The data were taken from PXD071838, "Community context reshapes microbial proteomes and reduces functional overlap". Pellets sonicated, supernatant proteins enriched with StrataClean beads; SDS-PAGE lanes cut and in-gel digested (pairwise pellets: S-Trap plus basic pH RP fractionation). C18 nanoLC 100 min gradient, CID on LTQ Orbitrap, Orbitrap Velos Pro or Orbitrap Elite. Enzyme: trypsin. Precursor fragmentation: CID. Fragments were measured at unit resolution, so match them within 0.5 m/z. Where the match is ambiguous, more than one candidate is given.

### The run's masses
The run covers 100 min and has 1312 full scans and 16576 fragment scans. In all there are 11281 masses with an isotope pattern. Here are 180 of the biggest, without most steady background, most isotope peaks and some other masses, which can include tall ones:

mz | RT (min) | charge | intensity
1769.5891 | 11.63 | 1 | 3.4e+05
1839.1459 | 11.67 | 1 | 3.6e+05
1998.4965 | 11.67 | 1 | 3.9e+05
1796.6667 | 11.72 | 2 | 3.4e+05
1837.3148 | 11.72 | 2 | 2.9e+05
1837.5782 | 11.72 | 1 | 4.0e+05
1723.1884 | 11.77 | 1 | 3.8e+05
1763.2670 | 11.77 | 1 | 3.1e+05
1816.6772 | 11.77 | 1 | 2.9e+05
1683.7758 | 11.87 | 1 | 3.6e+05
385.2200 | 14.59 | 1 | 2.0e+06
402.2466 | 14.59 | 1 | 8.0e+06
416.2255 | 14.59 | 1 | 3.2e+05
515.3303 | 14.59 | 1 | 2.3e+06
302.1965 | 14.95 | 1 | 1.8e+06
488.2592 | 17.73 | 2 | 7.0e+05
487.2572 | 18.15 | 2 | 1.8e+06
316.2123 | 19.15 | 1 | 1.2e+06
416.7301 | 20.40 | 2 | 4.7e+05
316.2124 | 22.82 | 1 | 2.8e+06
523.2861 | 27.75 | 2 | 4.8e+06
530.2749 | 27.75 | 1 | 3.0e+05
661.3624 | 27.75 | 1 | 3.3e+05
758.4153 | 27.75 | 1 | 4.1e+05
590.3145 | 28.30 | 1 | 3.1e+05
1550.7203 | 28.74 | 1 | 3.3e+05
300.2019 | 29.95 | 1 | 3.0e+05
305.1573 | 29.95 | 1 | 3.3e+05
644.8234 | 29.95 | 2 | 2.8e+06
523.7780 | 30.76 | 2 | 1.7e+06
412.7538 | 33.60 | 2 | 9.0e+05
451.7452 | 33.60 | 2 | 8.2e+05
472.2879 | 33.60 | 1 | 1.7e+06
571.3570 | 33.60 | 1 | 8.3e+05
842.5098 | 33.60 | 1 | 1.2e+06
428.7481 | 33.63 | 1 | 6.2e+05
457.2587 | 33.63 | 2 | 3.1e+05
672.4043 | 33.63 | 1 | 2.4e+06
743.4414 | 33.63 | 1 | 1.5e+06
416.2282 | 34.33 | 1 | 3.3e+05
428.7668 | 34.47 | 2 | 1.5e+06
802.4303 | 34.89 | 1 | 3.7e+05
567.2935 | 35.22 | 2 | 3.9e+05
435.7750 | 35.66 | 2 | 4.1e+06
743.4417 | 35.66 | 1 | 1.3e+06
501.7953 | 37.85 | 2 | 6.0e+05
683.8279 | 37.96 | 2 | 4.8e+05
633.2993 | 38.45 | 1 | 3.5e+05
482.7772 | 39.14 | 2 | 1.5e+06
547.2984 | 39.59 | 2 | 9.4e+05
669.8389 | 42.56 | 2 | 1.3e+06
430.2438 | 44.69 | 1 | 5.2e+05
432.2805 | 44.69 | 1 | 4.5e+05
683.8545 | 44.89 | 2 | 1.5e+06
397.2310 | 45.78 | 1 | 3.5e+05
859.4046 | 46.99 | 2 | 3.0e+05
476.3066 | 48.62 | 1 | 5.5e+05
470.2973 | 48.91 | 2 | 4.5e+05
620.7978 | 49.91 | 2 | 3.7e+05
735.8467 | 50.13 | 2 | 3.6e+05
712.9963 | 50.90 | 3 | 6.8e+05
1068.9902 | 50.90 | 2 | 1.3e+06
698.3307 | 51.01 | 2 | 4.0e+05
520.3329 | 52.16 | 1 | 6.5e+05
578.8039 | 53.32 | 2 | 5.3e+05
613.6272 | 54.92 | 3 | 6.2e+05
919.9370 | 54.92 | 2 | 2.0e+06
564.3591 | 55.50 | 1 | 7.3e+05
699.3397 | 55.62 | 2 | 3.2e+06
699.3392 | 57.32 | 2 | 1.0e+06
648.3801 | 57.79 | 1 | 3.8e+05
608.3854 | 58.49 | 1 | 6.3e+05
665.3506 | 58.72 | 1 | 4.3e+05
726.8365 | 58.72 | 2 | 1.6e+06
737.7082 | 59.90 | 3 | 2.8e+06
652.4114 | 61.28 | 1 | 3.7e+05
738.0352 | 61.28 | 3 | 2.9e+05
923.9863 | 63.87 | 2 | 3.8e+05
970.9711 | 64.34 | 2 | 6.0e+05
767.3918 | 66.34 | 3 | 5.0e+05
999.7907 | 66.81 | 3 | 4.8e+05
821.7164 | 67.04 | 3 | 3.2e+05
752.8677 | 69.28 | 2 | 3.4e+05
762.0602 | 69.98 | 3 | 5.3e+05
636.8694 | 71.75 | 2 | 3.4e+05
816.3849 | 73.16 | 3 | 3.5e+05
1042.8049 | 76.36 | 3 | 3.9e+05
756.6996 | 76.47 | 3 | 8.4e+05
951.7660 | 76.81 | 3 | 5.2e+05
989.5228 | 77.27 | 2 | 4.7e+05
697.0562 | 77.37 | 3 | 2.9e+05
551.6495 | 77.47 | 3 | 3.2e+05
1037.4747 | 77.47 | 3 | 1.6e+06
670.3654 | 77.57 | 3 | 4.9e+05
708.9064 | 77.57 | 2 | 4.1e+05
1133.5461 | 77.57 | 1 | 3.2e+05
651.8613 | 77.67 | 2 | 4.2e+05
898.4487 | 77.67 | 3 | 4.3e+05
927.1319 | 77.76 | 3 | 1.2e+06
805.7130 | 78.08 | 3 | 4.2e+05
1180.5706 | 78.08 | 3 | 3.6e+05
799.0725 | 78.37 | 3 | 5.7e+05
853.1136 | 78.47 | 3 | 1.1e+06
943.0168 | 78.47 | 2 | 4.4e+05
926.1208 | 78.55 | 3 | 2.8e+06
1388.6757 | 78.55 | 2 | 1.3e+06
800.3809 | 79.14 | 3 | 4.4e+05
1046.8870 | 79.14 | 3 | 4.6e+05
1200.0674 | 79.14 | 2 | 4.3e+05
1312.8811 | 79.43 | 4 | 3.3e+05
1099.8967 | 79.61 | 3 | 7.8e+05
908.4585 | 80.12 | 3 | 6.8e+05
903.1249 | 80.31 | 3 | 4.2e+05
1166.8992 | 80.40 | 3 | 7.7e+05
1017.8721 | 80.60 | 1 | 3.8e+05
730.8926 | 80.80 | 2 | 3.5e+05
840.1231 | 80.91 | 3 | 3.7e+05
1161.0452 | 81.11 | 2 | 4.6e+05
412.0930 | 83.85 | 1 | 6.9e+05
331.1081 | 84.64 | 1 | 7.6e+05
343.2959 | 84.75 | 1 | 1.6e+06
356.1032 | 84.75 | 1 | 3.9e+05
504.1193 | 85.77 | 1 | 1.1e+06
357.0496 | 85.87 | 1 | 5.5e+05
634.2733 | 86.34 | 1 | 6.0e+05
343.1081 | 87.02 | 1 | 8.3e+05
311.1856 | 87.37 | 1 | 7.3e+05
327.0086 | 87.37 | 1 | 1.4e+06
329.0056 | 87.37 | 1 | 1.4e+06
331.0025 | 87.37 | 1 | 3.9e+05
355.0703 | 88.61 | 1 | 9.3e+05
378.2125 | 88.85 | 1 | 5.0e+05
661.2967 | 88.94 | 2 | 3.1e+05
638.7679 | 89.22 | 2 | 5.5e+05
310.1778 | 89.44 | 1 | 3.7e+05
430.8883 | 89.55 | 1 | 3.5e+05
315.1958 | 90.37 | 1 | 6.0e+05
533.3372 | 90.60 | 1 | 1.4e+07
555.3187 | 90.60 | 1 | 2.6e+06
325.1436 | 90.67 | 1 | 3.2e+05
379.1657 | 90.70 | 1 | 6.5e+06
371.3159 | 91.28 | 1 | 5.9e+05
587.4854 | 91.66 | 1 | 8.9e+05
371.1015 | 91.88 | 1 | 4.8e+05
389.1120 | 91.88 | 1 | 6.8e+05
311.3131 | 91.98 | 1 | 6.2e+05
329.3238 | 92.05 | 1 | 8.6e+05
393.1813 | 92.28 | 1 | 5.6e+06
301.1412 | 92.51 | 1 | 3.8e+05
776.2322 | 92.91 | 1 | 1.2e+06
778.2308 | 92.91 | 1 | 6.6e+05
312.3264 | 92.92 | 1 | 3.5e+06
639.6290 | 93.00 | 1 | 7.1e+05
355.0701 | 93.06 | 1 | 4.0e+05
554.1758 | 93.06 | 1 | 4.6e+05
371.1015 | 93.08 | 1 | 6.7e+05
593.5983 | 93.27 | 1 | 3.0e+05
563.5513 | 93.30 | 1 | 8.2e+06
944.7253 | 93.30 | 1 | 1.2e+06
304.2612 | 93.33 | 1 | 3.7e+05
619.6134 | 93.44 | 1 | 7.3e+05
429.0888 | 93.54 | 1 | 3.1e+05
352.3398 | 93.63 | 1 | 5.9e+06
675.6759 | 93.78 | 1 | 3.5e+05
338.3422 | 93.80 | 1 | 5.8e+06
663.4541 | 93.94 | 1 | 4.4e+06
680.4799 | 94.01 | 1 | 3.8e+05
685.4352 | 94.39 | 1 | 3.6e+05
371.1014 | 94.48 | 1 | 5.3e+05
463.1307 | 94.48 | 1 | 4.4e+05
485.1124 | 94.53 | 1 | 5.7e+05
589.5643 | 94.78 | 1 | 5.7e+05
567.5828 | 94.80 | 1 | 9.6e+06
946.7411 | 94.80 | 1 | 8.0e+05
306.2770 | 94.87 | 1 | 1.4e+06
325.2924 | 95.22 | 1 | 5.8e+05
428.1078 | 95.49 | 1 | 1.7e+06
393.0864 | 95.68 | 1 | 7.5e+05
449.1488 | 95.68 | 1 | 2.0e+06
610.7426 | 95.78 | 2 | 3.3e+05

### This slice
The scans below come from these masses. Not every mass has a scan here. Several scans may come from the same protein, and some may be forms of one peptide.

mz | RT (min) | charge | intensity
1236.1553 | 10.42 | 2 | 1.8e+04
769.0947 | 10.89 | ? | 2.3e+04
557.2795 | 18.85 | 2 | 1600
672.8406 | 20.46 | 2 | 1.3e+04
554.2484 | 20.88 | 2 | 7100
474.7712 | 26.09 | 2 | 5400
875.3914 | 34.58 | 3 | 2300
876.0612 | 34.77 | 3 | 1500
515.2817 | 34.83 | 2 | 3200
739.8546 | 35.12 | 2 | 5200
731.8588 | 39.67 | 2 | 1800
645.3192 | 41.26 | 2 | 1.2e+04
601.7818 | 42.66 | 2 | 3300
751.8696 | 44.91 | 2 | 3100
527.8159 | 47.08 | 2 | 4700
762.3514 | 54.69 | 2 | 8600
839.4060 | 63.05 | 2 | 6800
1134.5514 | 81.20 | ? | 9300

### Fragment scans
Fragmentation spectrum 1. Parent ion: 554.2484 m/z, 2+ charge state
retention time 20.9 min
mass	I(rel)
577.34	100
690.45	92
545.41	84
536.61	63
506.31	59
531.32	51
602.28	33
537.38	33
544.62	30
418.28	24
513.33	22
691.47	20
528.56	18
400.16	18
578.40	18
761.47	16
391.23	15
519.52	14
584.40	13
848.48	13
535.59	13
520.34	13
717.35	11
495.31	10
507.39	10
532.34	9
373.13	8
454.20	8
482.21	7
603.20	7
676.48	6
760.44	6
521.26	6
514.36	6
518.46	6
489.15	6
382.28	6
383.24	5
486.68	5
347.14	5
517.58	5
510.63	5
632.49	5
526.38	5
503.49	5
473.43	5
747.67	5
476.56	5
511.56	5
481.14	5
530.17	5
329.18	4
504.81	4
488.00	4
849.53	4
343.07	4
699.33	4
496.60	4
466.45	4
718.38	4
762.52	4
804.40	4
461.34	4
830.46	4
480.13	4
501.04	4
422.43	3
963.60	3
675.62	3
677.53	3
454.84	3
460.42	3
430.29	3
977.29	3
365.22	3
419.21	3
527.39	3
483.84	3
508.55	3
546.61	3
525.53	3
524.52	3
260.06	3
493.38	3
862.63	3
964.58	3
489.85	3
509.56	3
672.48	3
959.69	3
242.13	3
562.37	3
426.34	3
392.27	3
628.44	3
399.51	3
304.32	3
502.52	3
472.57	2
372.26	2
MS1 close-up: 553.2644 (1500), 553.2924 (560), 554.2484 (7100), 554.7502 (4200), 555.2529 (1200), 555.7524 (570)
Assignment: GSDSALADSER
Probability correct: 0.99
Protein: DUF2142 domain-containing protein (SAMN02745229_02900, A0A1M6A6T5, Butyrivibrio fibrisolvens)
Peak identities: [(577.34, "y5"), (690.45, "y6"), (545.41, "precursor-H2O^2"), (506.31, "y4"), (531.32, "b6"), (602.28, "b7"), (418.28, "b5"), (513.33, "b6-H2O"), (691.47, "y6 iso1"), (400.16, "b5-H2O"), (578.40, "y5 iso1"), (761.47, "y7"), (391.23, "y3"), (584.40, "b7-H2O"), (848.48, "y8"), (717.35, "b8"), (507.39, "y4 iso1"), (532.34, "b6 iso1"), (603.20, "b7 iso1"), (514.36, "b6-H2O iso1"), (347.14, "b4"), (329.18, "b4-H2O"), (849.53, "y8 iso1"), (699.33, "b8-H2O"), (718.38, "b8 iso1"), (762.52, "y7 iso1"), (804.40, "b9"), (830.46, "y8-H2O"), (963.60, "y9"), (419.21, "b5 iso1"), (260.06, "b3"), (242.13, "b3-H2O"), (392.27, "y3 iso1"), (304.32, "y2")]

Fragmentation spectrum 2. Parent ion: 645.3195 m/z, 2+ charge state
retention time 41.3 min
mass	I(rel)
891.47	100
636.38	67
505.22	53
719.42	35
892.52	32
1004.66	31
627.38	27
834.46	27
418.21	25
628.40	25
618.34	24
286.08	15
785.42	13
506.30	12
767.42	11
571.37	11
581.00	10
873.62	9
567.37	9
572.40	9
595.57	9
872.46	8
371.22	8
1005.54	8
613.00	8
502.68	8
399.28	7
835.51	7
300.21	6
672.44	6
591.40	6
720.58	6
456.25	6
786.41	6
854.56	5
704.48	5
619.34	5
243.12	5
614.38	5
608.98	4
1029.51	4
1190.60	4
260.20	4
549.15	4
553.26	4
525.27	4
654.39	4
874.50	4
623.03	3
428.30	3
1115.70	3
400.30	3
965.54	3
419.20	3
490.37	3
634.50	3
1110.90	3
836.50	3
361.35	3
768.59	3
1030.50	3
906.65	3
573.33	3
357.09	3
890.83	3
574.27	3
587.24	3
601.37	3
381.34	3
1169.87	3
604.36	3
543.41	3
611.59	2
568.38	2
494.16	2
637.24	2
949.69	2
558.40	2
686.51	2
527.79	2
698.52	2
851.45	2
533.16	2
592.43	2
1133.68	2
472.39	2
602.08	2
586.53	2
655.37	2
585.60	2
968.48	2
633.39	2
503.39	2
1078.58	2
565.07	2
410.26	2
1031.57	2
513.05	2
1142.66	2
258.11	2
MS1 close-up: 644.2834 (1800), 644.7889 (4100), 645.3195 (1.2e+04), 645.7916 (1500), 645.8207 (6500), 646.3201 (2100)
Assignment: VGELGDTLSGGER
Probability correct: 0.99
Protein: ABC-type transport system involved in cytochrome bd biosynthesis, ATPase and permease components (SAMN02745229_03159, A0A1M6BIA0, Butyrivibrio fibrisolvens)
Peak identities: [(891.47, "y9"), (636.38, "precursor-H2O^2"), (505.22, "y5"), (719.42, "y7"), (892.52, "y9 iso1"), (1004.66, "y10"), (834.46, "y8"), (418.21, "y4"), (618.34, "y6"), (286.08, "b3"), (785.42, "b8"), (506.30, "y5 iso1"), (767.42, "b8-H2O"), (571.37, "b6"), (567.37, "y11^2"), (872.46, "b9"), (371.22, "a4"), (1005.54, "y10 iso1"), (399.28, "b4"), (835.51, "y8 iso1"), (672.44, "b7"), (720.58, "y7 iso1"), (456.25, "b5"), (786.41, "b8 iso1"), (619.34, "y6 iso1"), (1190.60, "y12"), (553.26, "b6-H2O"), (654.39, "b7-H2O"), (428.30, "a5"), (419.20, "y4 iso1"), (361.35, "y3"), (768.59, "b8-H2O iso1"), (968.48, "b11-H2O"), (258.11, "a3")]

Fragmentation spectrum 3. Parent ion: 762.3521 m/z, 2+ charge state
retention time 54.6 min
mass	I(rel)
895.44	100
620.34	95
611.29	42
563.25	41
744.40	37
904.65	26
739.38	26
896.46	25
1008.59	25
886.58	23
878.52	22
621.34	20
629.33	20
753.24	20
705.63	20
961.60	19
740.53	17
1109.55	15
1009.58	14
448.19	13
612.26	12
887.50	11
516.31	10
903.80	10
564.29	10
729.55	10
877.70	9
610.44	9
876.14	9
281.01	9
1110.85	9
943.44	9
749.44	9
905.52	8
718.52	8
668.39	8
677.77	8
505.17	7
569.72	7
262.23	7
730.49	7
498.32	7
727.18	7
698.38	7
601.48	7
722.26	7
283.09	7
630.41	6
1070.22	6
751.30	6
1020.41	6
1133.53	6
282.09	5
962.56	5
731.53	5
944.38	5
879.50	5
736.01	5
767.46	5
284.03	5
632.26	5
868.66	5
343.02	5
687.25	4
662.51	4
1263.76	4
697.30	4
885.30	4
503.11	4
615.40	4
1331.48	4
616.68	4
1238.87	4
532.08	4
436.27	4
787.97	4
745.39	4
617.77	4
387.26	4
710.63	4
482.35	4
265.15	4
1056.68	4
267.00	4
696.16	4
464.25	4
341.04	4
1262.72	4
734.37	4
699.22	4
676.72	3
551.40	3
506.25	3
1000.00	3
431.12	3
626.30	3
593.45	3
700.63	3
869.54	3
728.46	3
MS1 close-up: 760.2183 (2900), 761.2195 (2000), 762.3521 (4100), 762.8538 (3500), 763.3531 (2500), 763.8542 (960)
Assignment: GLDETIQFGN(deam)GESR
Probability correct: 0.98
Protein: ABC-type transport system involved in cytochrome bd biosynthesis, ATPase and permease components (SAMN02745229_03159, A0A1M6BIA0, Butyrivibrio fibrisolvens)
Peak identities: [(895.44, "y8"), (620.34, "y6"), (611.29, "b6-H2O"), (563.25, "y5"), (904.65, "b8"), (739.38, "b7-H2O"), (896.46, "y8 iso1"), (1008.59, "y9"), (886.58, "b8-H2O"), (878.52, "y8-NH3"), (621.34, "y6 iso1"), (629.33, "b6"), (753.24, "precursor-H2O^2"), (961.60, "b9"), (1109.55, "y10"), (1009.58, "y9 iso1"), (448.19, "y4"), (612.26, "b6-H2O iso1"), (516.31, "b5"), (564.29, "y5 iso1"), (943.44, "b9-H2O"), (749.44, "y7-H2O"), (905.52, "b8 iso1"), (668.39, "y12-H2O^2"), (262.23, "y2"), (498.32, "b5-H2O"), (630.41, "b6 iso1"), (1133.53, "b11"), (962.56, "b9 iso1"), (944.38, "b9-H2O iso1"), (879.50, "y8-NH3 iso1"), (767.46, "y7"), (387.26, "a4"), (1262.72, "b12")]

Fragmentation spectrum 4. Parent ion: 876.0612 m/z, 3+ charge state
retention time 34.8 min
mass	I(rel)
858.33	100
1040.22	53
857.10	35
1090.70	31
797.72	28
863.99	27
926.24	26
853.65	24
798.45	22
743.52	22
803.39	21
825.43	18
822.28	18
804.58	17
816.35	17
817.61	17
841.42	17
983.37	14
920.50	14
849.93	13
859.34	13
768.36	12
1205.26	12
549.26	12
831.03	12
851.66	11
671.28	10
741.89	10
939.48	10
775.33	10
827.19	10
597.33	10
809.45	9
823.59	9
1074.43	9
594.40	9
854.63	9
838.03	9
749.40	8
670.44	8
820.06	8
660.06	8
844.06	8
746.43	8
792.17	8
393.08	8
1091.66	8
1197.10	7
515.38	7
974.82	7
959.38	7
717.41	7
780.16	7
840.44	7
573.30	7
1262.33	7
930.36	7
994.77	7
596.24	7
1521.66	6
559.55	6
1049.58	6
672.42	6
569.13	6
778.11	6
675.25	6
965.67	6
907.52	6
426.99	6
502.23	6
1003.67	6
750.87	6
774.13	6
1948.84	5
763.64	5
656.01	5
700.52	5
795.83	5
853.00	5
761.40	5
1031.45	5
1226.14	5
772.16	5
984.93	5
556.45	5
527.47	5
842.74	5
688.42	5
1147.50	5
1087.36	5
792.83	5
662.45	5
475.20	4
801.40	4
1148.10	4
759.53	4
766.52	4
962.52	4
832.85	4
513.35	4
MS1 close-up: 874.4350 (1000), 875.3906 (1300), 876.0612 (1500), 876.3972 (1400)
Assignment: DTNNTNNSDN(deam)TNNDKNVSISIDSK via the M+1 peak
Probability correct: 0.20
Next best: DTNNTNNSDNTNNDKNVSISIDSK via the M+2 peak [0.15]; DTNNTNNSDNTNN(deam)DKNVSISIDSK via the M+1 peak [0.15]; DTNNTNNSDNTNNDKN(deam)VSISIDSK via the M+1 peak [0.15]; something unlisted [0.35]
Deamidation and a 13C precursor both add about 1 Da.
Protein: ABC-type transport system involved in cytochrome bd biosynthesis, ATPase and permease components (SAMN02745229_03159, A0A1M6BIA0, Butyrivibrio fibrisolvens), if the peptide is right
Peak identities, assuming the first: [(1040.22, "y19^2"), (1090.70, "y10"), (926.24, "y17^2"), (825.43, "y15^2"), (816.35, "y15-H2O^2"), (983.37, "y18^2"), (768.36, "b14^2 or y14^2"), (1205.26, "y22^2"), (549.26, "y5"), (823.59, "b15-H2O^2"), (1074.43, "b10-NH3"), (749.40, "y7"), (660.06, "b6 or y12^2"), (1091.66, "y10 iso1"), (959.38, "b9-NH3"), (717.41, "y13^2"), (774.13, "b7"), (662.45, "y6"), (1148.10, "y21^2"), (962.52, "y9")]

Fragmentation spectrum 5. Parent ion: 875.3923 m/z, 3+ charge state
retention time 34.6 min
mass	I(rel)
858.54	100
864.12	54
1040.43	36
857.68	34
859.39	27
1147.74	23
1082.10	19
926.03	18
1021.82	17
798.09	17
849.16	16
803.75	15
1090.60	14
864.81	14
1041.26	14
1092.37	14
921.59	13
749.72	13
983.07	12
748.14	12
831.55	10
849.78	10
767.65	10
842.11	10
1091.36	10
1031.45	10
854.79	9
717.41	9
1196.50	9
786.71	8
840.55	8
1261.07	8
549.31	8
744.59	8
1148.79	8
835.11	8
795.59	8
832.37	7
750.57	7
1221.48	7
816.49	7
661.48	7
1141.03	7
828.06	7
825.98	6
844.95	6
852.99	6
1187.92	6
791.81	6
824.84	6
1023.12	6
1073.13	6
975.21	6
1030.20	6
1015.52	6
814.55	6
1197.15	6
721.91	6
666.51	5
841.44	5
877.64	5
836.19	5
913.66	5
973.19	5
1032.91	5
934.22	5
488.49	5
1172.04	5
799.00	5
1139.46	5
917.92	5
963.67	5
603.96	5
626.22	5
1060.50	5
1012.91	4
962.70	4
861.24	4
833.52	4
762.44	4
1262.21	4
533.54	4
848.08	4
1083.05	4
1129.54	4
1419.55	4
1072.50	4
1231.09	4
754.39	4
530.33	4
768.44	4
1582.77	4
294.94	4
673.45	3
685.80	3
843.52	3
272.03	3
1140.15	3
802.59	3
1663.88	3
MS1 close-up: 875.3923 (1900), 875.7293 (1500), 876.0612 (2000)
Assignment: DTNNTNNSDNTNNDKNVSISIDSK
Probability correct: 0.99
Protein: ABC-type transport system involved in cytochrome bd biosynthesis, ATPase and permease components (SAMN02745229_03159, A0A1M6BIA0, Butyrivibrio fibrisolvens)
Peak identities: [(1040.43, "y19^2"), (1147.74, "y21^2"), (926.03, "y17^2"), (803.75, "y22^3"), (749.72, "y7"), (983.07, "y18^2"), (717.41, "y13^2"), (1196.50, "b22^2"), (549.31, "y5"), (750.57, "y7 iso1"), (962.70, "y9"), (1419.55, "b13"), (1072.50, "b10-H2O"), (843.52, "b8-H2O")]

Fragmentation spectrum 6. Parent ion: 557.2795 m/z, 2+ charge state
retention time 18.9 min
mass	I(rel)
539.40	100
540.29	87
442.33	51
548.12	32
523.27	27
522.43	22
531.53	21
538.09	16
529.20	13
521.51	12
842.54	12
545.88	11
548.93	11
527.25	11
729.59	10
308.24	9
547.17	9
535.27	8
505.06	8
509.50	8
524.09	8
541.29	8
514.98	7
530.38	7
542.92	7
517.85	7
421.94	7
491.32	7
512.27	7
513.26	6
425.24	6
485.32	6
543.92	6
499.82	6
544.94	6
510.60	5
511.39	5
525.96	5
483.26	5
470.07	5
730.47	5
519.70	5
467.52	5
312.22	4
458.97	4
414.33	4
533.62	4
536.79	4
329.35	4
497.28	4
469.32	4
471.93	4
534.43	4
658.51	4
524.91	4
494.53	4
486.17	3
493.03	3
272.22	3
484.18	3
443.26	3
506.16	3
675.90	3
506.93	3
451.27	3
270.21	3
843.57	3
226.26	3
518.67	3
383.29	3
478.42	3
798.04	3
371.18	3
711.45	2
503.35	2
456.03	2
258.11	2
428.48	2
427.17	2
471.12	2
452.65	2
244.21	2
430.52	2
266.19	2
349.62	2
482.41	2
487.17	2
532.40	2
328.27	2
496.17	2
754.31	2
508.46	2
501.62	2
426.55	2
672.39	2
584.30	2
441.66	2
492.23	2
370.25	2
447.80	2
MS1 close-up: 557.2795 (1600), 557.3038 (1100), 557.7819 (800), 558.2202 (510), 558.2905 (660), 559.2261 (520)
Assignment: DGVIAESGTHK
Probability correct: 0.65
Next best: something unlisted [0.35]
Protein: ABC-type transport system involved in cytochrome bd biosynthesis, ATPase and permease components (SAMN02745229_03159, A0A1M6BIA0, Butyrivibrio fibrisolvens), if the peptide is right
Peak identities: [(442.33, "y4"), (548.12, "precursor-H2O^2"), (529.20, "y5"), (842.54, "y8"), (729.59, "y7 or b8"), (272.22, "b3"), (443.26, "y4 iso1"), (843.57, "y8 iso1"), (244.21, "a3")]

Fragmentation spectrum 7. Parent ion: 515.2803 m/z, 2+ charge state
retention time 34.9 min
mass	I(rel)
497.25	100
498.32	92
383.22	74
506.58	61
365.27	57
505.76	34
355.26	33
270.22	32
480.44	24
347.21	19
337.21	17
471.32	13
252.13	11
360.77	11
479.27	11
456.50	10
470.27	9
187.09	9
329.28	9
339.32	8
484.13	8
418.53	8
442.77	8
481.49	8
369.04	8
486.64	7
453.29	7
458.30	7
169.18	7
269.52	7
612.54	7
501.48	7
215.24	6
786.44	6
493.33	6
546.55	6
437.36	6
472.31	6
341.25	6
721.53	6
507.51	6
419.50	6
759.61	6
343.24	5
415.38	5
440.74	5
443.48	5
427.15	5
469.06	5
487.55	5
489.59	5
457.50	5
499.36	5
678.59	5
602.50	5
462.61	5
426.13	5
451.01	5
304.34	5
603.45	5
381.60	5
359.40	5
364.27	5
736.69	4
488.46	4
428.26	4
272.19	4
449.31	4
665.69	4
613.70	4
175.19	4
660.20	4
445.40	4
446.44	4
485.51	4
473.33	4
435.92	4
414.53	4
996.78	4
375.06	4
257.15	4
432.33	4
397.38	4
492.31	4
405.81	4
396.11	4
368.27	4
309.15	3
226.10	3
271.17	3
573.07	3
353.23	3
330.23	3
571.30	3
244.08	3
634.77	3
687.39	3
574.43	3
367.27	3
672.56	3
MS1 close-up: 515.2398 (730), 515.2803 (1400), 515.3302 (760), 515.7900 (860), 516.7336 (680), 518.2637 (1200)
Assignment: unassigned

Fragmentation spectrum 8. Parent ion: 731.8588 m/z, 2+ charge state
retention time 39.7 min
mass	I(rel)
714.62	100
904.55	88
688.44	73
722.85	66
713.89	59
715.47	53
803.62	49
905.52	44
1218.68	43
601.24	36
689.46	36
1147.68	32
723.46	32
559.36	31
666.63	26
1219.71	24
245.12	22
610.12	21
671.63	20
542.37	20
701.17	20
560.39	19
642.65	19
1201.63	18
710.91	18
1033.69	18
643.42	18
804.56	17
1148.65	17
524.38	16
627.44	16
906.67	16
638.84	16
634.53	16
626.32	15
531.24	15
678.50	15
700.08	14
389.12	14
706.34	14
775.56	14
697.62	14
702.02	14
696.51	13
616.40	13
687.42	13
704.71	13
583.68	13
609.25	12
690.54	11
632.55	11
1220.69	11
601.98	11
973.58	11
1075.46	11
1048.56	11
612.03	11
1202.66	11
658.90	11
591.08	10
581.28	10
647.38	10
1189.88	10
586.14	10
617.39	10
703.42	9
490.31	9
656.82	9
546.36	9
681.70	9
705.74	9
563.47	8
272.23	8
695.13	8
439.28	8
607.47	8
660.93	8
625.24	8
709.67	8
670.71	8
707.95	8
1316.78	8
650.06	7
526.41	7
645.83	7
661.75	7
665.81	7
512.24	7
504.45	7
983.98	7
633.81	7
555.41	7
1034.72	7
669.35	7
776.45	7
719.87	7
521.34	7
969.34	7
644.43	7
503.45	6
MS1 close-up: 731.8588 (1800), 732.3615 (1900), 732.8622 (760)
Assignment: MIANETDPTTLEK
Probability correct: 0.99
Protein: ABC-type transport system involved in cytochrome bd biosynthesis, ATPase and permease components (SAMN02745229_03159, A0A1M6BIA0, Butyrivibrio fibrisolvens)
Peak identities: [(904.55, "y8"), (688.44, "y6"), (722.85, "precursor-H2O^2"), (803.62, "y7"), (905.52, "y8 iso1"), (1218.68, "y11"), (689.46, "y6 iso1"), (1147.68, "y10"), (559.36, "b5"), (666.63, "y12^2"), (1219.71, "y11 iso1"), (245.12, "b2"), (610.12, "y11^2"), (542.37, "b5-NH3"), (1201.63, "y11-NH3"), (1033.69, "y9"), (804.56, "y7 iso1"), (1148.65, "y10 iso1"), (973.58, "b9"), (1202.66, "y11-NH3 iso1"), (490.31, "y4"), (1316.78, "b12"), (1034.72, "y9 iso1")]

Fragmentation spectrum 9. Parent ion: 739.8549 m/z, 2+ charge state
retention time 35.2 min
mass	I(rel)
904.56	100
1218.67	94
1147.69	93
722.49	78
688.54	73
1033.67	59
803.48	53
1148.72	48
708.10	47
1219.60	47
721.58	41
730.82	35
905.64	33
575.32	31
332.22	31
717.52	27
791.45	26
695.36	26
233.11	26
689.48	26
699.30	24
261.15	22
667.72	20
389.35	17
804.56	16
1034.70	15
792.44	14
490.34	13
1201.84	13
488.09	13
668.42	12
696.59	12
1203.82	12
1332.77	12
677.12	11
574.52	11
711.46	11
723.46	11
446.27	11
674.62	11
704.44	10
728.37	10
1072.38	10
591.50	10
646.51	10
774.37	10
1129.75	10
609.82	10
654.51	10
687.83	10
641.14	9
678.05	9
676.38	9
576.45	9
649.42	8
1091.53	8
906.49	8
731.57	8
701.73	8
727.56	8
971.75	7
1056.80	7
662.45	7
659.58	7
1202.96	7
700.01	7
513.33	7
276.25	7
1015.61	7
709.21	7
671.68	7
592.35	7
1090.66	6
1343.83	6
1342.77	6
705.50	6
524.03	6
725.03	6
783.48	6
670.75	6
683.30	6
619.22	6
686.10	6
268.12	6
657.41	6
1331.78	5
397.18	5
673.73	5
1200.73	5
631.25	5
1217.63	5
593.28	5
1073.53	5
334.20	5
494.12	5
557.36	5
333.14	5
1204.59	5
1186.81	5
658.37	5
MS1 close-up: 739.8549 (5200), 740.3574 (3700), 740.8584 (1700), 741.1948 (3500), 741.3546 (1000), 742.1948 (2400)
Against scan 8, the neutral mass is about 15.99 Da heavier. Recurring here: that scan's y4, y6, y7, y8, y9, y10, y11 and y11^2. Shifted by that mass: that scan's b2 to 261.15, b5 to 575.32, b12 to 1332.77.
Assignment: M(ox)IANETDPTTLEK
Probability correct: 0.99
Protein: ABC-type transport system involved in cytochrome bd biosynthesis, ATPase and permease components (SAMN02745229_03159, A0A1M6BIA0, Butyrivibrio fibrisolvens)
Peak identities: [(904.56, "y8"), (1218.67, "y11"), (1147.69, "y10"), (688.54, "y6"), (1033.67, "y9"), (803.48, "y7"), (1148.72, "y10 iso1"), (1219.60, "y11 iso1"), (730.82, "precursor-H2O^2"), (905.64, "y8 iso1"), (575.32, "b5"), (332.22, "b3"), (791.45, "b7"), (233.11, "a2"), (689.48, "y6 iso1"), (261.15, "b2"), (389.35, "y3"), (804.56, "y7 iso1"), (1034.70, "y9 iso1"), (792.44, "b7 iso1"), (490.34, "y4"), (1332.77, "b12"), (574.52, "y10^2"), (446.27, "b4"), (591.50, "y5"), (774.37, "b7-NH3"), (609.82, "y11^2"), (676.38, "b6"), (576.45, "b5 iso1"), (276.25, "y2"), (1015.61, "y9-H2O"), (1090.66, "b10"), (1331.78, "y12"), (1200.73, "y11-H2O"), (557.36, "b5-H2O")]

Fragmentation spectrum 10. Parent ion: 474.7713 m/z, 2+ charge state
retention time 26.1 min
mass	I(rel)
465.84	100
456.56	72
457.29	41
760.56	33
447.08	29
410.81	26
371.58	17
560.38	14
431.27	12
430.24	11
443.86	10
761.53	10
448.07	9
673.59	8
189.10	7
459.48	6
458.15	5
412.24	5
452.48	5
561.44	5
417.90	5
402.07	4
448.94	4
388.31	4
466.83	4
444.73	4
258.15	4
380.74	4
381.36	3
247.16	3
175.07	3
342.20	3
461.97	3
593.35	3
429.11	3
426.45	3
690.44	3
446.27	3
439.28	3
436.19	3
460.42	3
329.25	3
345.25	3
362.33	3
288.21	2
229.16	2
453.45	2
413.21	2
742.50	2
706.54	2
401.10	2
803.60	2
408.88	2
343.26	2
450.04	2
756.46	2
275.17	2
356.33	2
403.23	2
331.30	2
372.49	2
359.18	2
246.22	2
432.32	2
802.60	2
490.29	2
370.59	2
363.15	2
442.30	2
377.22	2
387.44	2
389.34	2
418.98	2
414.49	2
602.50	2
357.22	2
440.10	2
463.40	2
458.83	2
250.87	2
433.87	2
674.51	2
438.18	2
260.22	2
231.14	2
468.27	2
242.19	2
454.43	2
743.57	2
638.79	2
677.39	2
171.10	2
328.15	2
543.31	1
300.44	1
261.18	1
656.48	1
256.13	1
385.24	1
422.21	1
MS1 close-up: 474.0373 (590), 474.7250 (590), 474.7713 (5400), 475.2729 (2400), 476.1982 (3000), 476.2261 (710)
Assignment: STSLTAIQK
Probability correct: 0.99
Protein: ABC-type transport system involved in cytochrome bd biosynthesis, ATPase and permease components (SAMN02745229_03159, A0A1M6BIA0, Butyrivibrio fibrisolvens)
Peak identities: [(465.84, "precursor-H2O^2"), (760.56, "y7"), (560.38, "y5"), (431.27, "y8^2"), (761.53, "y7 iso1"), (673.59, "y6"), (189.10, "b2"), (459.48, "y4"), (388.31, "y3"), (742.50, "y7-H2O"), (275.17, "y2"), (802.60, "b8"), (490.29, "b5")]

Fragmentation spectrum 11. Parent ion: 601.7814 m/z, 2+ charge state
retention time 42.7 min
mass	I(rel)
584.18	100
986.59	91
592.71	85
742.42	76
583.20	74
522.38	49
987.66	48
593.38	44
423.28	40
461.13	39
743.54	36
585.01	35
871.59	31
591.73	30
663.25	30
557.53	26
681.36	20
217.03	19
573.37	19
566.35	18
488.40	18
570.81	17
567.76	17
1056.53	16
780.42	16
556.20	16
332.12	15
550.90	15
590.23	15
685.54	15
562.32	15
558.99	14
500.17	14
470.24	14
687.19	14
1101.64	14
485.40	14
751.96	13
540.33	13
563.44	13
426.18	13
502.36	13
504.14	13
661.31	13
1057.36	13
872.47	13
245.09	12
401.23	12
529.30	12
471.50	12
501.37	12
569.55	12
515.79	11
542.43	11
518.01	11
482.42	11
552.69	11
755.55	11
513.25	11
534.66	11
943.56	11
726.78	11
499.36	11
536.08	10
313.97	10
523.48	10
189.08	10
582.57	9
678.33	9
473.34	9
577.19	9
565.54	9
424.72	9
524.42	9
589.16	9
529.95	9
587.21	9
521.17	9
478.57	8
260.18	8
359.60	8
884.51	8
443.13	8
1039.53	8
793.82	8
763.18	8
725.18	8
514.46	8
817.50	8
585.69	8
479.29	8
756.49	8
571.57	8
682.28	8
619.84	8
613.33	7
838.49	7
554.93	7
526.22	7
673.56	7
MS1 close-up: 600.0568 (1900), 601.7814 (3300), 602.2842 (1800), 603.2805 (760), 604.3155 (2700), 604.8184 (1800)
Assignment: TDDEGYVYIK
Probability correct: 0.99
Protein: DUF2142 domain-containing protein (SAMN02745229_02900, A0A1M6A6T5, Butyrivibrio fibrisolvens)
Peak identities: [(986.59, "y8"), (592.71, "precursor-H2O^2"), (742.42, "y6"), (522.38, "y4"), (987.66, "y8 iso1"), (423.28, "y3"), (461.13, "b4"), (743.54, "y6 iso1"), (871.59, "y7"), (663.25, "b6-H2O"), (681.36, "b6"), (217.03, "b2"), (1056.53, "b9"), (780.42, "b7"), (332.12, "b3"), (685.54, "y5"), (500.17, "b5-H2O"), (1101.64, "y9"), (1057.36, "b9 iso1"), (872.47, "y7 iso1"), (943.56, "b8"), (523.48, "y4 iso1"), (189.08, "a2"), (260.18, "y2"), (443.13, "b4-H2O"), (682.28, "b6 iso1")]

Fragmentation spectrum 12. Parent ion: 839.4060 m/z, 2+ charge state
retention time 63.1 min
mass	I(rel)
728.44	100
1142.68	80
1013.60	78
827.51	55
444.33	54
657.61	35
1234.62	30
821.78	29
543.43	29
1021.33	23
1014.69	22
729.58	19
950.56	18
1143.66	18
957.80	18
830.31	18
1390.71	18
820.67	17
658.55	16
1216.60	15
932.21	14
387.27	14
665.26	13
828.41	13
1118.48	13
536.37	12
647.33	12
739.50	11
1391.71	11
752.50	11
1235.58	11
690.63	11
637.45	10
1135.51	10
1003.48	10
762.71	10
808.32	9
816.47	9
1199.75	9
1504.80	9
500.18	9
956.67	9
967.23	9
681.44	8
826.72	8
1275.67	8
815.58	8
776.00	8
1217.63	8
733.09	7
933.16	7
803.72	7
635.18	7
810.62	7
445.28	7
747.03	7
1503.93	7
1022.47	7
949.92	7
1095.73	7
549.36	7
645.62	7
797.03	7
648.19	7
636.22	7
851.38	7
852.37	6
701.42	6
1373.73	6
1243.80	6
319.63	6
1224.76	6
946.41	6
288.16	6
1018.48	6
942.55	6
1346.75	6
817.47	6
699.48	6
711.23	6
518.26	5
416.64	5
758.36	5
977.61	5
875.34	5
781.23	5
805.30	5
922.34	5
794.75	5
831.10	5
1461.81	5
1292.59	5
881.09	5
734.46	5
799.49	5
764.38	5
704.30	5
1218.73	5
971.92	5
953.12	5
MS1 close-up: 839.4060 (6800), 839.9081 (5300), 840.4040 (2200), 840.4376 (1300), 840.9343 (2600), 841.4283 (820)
Assignment: TDDGFEGEVANVGVLR
Probability correct: 0.99
Protein: Cell fate regulator YaaT, PSP1 superfamily (Controls sporulation, competence, biofilm development) (SAMN02745229_02939, A0A1M6AE41, Butyrivibrio fibrisolvens)
Peak identities: [(728.44, "y7"), (1142.68, "y11"), (1013.60, "y10"), (827.51, "y8"), (444.33, "y4"), (657.61, "y6"), (1234.62, "b12"), (543.43, "y5"), (1021.33, "b10"), (1014.69, "y10 iso1"), (729.58, "y7 iso1"), (1143.66, "y11 iso1"), (830.31, "precursor-H2O^2"), (1390.71, "b14"), (658.55, "y6 iso1"), (1216.60, "b12-H2O"), (387.27, "y3"), (665.26, "b6"), (828.41, "y8 iso1"), (1118.48, "b11-NH3"), (536.37, "b5"), (647.33, "b6-H2O"), (1391.71, "b14 iso1"), (1235.58, "b12 iso1"), (1135.51, "b11"), (1003.48, "b10-H2O"), (956.67, "y9"), (810.62, "y8-NH3"), (445.28, "y4 iso1"), (1022.47, "b10 iso1"), (851.38, "b8"), (288.16, "y2"), (1346.75, "y13"), (518.26, "b5-H2O"), (1461.81, "y14"), (704.30, "b7-H2O")]

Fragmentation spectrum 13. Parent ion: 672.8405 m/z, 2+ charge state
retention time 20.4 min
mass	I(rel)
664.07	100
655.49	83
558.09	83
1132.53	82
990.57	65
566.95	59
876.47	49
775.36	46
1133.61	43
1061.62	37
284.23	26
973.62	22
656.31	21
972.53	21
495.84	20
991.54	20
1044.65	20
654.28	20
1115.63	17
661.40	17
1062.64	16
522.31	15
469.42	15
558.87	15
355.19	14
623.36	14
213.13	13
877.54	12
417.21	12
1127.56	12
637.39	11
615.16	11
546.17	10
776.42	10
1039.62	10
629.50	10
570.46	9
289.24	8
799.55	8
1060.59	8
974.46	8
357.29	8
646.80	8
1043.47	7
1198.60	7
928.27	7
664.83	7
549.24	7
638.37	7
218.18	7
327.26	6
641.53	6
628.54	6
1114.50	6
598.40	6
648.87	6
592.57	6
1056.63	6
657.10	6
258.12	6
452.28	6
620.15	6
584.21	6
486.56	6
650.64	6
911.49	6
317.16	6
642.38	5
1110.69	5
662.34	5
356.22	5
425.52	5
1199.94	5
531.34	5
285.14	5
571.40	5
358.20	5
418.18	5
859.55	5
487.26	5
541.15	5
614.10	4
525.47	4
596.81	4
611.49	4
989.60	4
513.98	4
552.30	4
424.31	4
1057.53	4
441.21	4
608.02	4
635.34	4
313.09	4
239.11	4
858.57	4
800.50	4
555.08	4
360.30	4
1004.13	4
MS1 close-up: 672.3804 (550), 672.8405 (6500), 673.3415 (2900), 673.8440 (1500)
Assignment: VIAANTNDEGAAAK
Probability correct: 0.99
Protein: ABC-type transport system involved in cytochrome bd biosynthesis, ATPase and permease components (SAMN02745229_03159, A0A1M6BIA0, Butyrivibrio fibrisolvens)
Peak identities: [(664.07, "precursor-H2O^2"), (1132.53, "y12"), (990.57, "y10"), (566.95, "y12^2"), (876.47, "y9"), (775.36, "y8"), (1133.61, "y12 iso1"), (1061.62, "y11"), (284.23, "b3"), (972.53, "y10-H2O"), (495.84, "y10^2"), (991.54, "y10 iso1"), (1115.63, "y12-NH3"), (661.40, "y7"), (1062.64, "y11 iso1"), (469.42, "b5"), (355.19, "b4"), (623.36, "y13^2"), (213.13, "b2"), (877.54, "y9 iso1"), (417.21, "y5"), (1127.56, "b12"), (546.17, "y6"), (776.42, "y8 iso1"), (1039.62, "b11-NH3"), (570.46, "b6"), (289.24, "y3"), (799.55, "b8"), (1043.47, "y11-H2O"), (1198.60, "b13"), (218.18, "y2"), (327.26, "a4"), (1114.50, "y12-H2O"), (1056.63, "b11"), (452.28, "b5-NH3"), (911.49, "b9-NH3"), (1110.69, "b12-NH3"), (662.34, "y7 iso1"), (356.22, "b4 iso1"), (418.18, "y5 iso1"), (552.30, "b6-H2O"), (1057.53, "b11 iso1"), (800.50, "b8 iso1"), (360.30, "y4")]

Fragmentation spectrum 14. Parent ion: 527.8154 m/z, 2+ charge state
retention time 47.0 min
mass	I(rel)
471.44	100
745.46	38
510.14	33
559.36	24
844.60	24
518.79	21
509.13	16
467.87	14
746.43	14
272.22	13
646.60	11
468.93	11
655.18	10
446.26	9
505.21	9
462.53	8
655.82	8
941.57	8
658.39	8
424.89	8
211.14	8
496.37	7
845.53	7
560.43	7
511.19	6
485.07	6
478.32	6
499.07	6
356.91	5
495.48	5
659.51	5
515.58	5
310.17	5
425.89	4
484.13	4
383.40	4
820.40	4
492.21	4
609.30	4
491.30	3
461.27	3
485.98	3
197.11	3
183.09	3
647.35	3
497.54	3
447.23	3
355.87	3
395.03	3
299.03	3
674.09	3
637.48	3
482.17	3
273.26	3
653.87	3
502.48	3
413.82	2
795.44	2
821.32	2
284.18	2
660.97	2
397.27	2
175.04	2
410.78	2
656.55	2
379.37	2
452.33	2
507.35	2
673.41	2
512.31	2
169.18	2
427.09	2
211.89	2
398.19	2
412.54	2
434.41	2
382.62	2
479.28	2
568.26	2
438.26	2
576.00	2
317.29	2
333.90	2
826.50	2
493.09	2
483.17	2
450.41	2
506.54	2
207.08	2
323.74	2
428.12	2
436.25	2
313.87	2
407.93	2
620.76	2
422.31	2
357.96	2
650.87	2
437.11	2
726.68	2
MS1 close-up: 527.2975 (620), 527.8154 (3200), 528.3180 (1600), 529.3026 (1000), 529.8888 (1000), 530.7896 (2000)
Assignment: IPVSVLEAAR
Probability correct: 0.99
Protein: Multiple sugar transport system permease protein (SAMN02745229_00487, A0A1M5T4P2, Butyrivibrio fibrisolvens)
Peak identities: [(471.44, "y9^2"), (745.46, "y7"), (559.36, "y5"), (844.60, "y8"), (518.79, "precursor-H2O^2"), (746.43, "y7 iso1"), (446.26, "y4"), (462.53, "y9-H2O^2"), (941.57, "y9"), (658.39, "y6"), (211.14, "b2"), (496.37, "b5"), (845.53, "y8 iso1"), (560.43, "y5 iso1"), (478.32, "b5-H2O"), (310.17, "b3"), (183.09, "a2"), (497.54, "b5 iso1"), (447.23, "y4 iso1"), (397.27, "b4"), (479.28, "b5-H2O iso1")]

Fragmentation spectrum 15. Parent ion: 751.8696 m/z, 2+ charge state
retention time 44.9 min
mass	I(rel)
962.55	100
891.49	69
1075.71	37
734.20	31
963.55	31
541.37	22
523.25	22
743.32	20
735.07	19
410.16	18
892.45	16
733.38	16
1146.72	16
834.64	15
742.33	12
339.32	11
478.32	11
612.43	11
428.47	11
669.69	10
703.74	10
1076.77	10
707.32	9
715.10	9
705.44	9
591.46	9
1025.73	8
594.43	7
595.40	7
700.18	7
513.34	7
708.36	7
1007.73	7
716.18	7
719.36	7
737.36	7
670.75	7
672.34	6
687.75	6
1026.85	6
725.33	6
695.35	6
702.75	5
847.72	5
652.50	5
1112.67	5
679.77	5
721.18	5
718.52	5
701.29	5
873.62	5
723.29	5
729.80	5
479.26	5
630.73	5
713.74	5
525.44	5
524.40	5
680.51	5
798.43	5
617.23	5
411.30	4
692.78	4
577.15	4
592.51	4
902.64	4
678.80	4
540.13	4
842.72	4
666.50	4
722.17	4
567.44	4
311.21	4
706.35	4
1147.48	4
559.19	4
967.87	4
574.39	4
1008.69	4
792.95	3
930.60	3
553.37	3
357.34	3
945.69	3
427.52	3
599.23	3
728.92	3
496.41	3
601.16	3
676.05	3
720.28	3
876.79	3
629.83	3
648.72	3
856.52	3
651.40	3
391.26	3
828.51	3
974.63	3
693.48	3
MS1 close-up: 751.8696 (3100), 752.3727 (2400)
Assignment: ENLAIAGENISDEK
Probability correct: 0.99
Protein: ABC-type transport system involved in cytochrome bd biosynthesis, ATPase and permease components (SAMN02745229_03159, A0A1M6BIA0, Butyrivibrio fibrisolvens)
Peak identities: [(962.55, "y9"), (891.49, "y8"), (1075.71, "y10"), (963.55, "y9 iso1"), (541.37, "b5"), (523.25, "b5-H2O"), (410.16, "b4-H2O"), (892.45, "y8 iso1"), (1146.72, "y11"), (834.64, "y7"), (339.32, "b3-H2O"), (478.32, "y4"), (612.43, "b6"), (428.47, "b4"), (1076.77, "y10 iso1"), (705.44, "y6"), (591.46, "y5"), (1025.73, "b10"), (594.43, "b6-H2O"), (1026.85, "b10 iso1"), (652.50, "b7-NH3"), (1112.67, "b11"), (479.26, "y4 iso1"), (798.43, "b8"), (592.51, "y5 iso1"), (706.35, "y6 iso1"), (357.34, "b3"), (651.40, "b7-H2O"), (391.26, "y3")]

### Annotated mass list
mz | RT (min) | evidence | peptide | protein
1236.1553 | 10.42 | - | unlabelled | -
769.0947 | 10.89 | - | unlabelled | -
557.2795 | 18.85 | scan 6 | DGVIAESGTHK (uncertain) | ABC-type transport system involved in cytochrome bd biosynthesis, ATPase and permease components (A0A1M6BIA0), if the peptide is right
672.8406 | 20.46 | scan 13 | VIAANTNDEGAAAK | ABC-type transport system involved in cytochrome bd biosynthesis, ATPase and permease components (A0A1M6BIA0)
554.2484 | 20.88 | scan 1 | GSDSALADSER | DUF2142 domain-containing protein (A0A1M6A6T5)
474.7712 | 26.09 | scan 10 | STSLTAIQK | ABC-type transport system involved in cytochrome bd biosynthesis, ATPase and permease components (A0A1M6BIA0)
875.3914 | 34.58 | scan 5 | DTNNTNNSDNTNNDKNVSISIDSK | ABC-type transport system involved in cytochrome bd biosynthesis, ATPase and permease components (A0A1M6BIA0)
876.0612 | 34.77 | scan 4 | DTNNTNNSDN(deam)TNNDKNVSISIDSK via the M+1 peak (only a guess) | ABC-type transport system involved in cytochrome bd biosynthesis, ATPase and permease components (A0A1M6BIA0), if the peptide is right
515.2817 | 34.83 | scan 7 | unlabelled | -
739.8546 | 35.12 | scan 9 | M(ox)IANETDPTTLEK | ABC-type transport system involved in cytochrome bd biosynthesis, ATPase and permease components (A0A1M6BIA0)
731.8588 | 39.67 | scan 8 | MIANETDPTTLEK | ABC-type transport system involved in cytochrome bd biosynthesis, ATPase and permease components (A0A1M6BIA0)
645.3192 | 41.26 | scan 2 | VGELGDTLSGGER | ABC-type transport system involved in cytochrome bd biosynthesis, ATPase and permease components (A0A1M6BIA0)
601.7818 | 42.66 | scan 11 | TDDEGYVYIK | DUF2142 domain-containing protein (A0A1M6A6T5)
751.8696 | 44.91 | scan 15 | ENLAIAGENISDEK | ABC-type transport system involved in cytochrome bd biosynthesis, ATPase and permease components (A0A1M6BIA0)
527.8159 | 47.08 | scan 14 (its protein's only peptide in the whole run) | IPVSVLEAAR | Multiple sugar transport system permease protein (A0A1M5T4P2) (rests on one peptide)
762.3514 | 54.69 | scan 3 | GLDETIQFGN(deam)GESR | ABC-type transport system involved in cytochrome bd biosynthesis, ATPase and permease components (A0A1M6BIA0)
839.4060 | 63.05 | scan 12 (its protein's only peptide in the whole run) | TDDGFEGEVANVGVLR | Cell fate regulator YaaT, PSP1 superfamily (Controls sporulation, competence, biofilm development) (A0A1M6AE41) (rests on one peptide)
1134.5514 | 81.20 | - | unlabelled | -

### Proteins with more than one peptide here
- Scans 1 and 11: 2 peptides of DUF2142 domain-containing protein (SAMN02745229_02900, A0A1M6A6T5, Butyrivibrio fibrisolvens). These scans cover residues 199-209 and 228-237 of its 490 residues.
- Scans 2, 3, 5, 8, 9, 10, 13 and 15: 7 peptides of ABC-type transport system involved in cytochrome bd biosynthesis, ATPase and permease components (SAMN02745229_03159, A0A1M6BIA0, Butyrivibrio fibrisolvens). These scans cover residues 465-478, 670-683, 727-750, 973-986, 994-1002, 1162-1174 and 1398-1410 of its 1476 residues. Scans 4 and 6 may belong here too.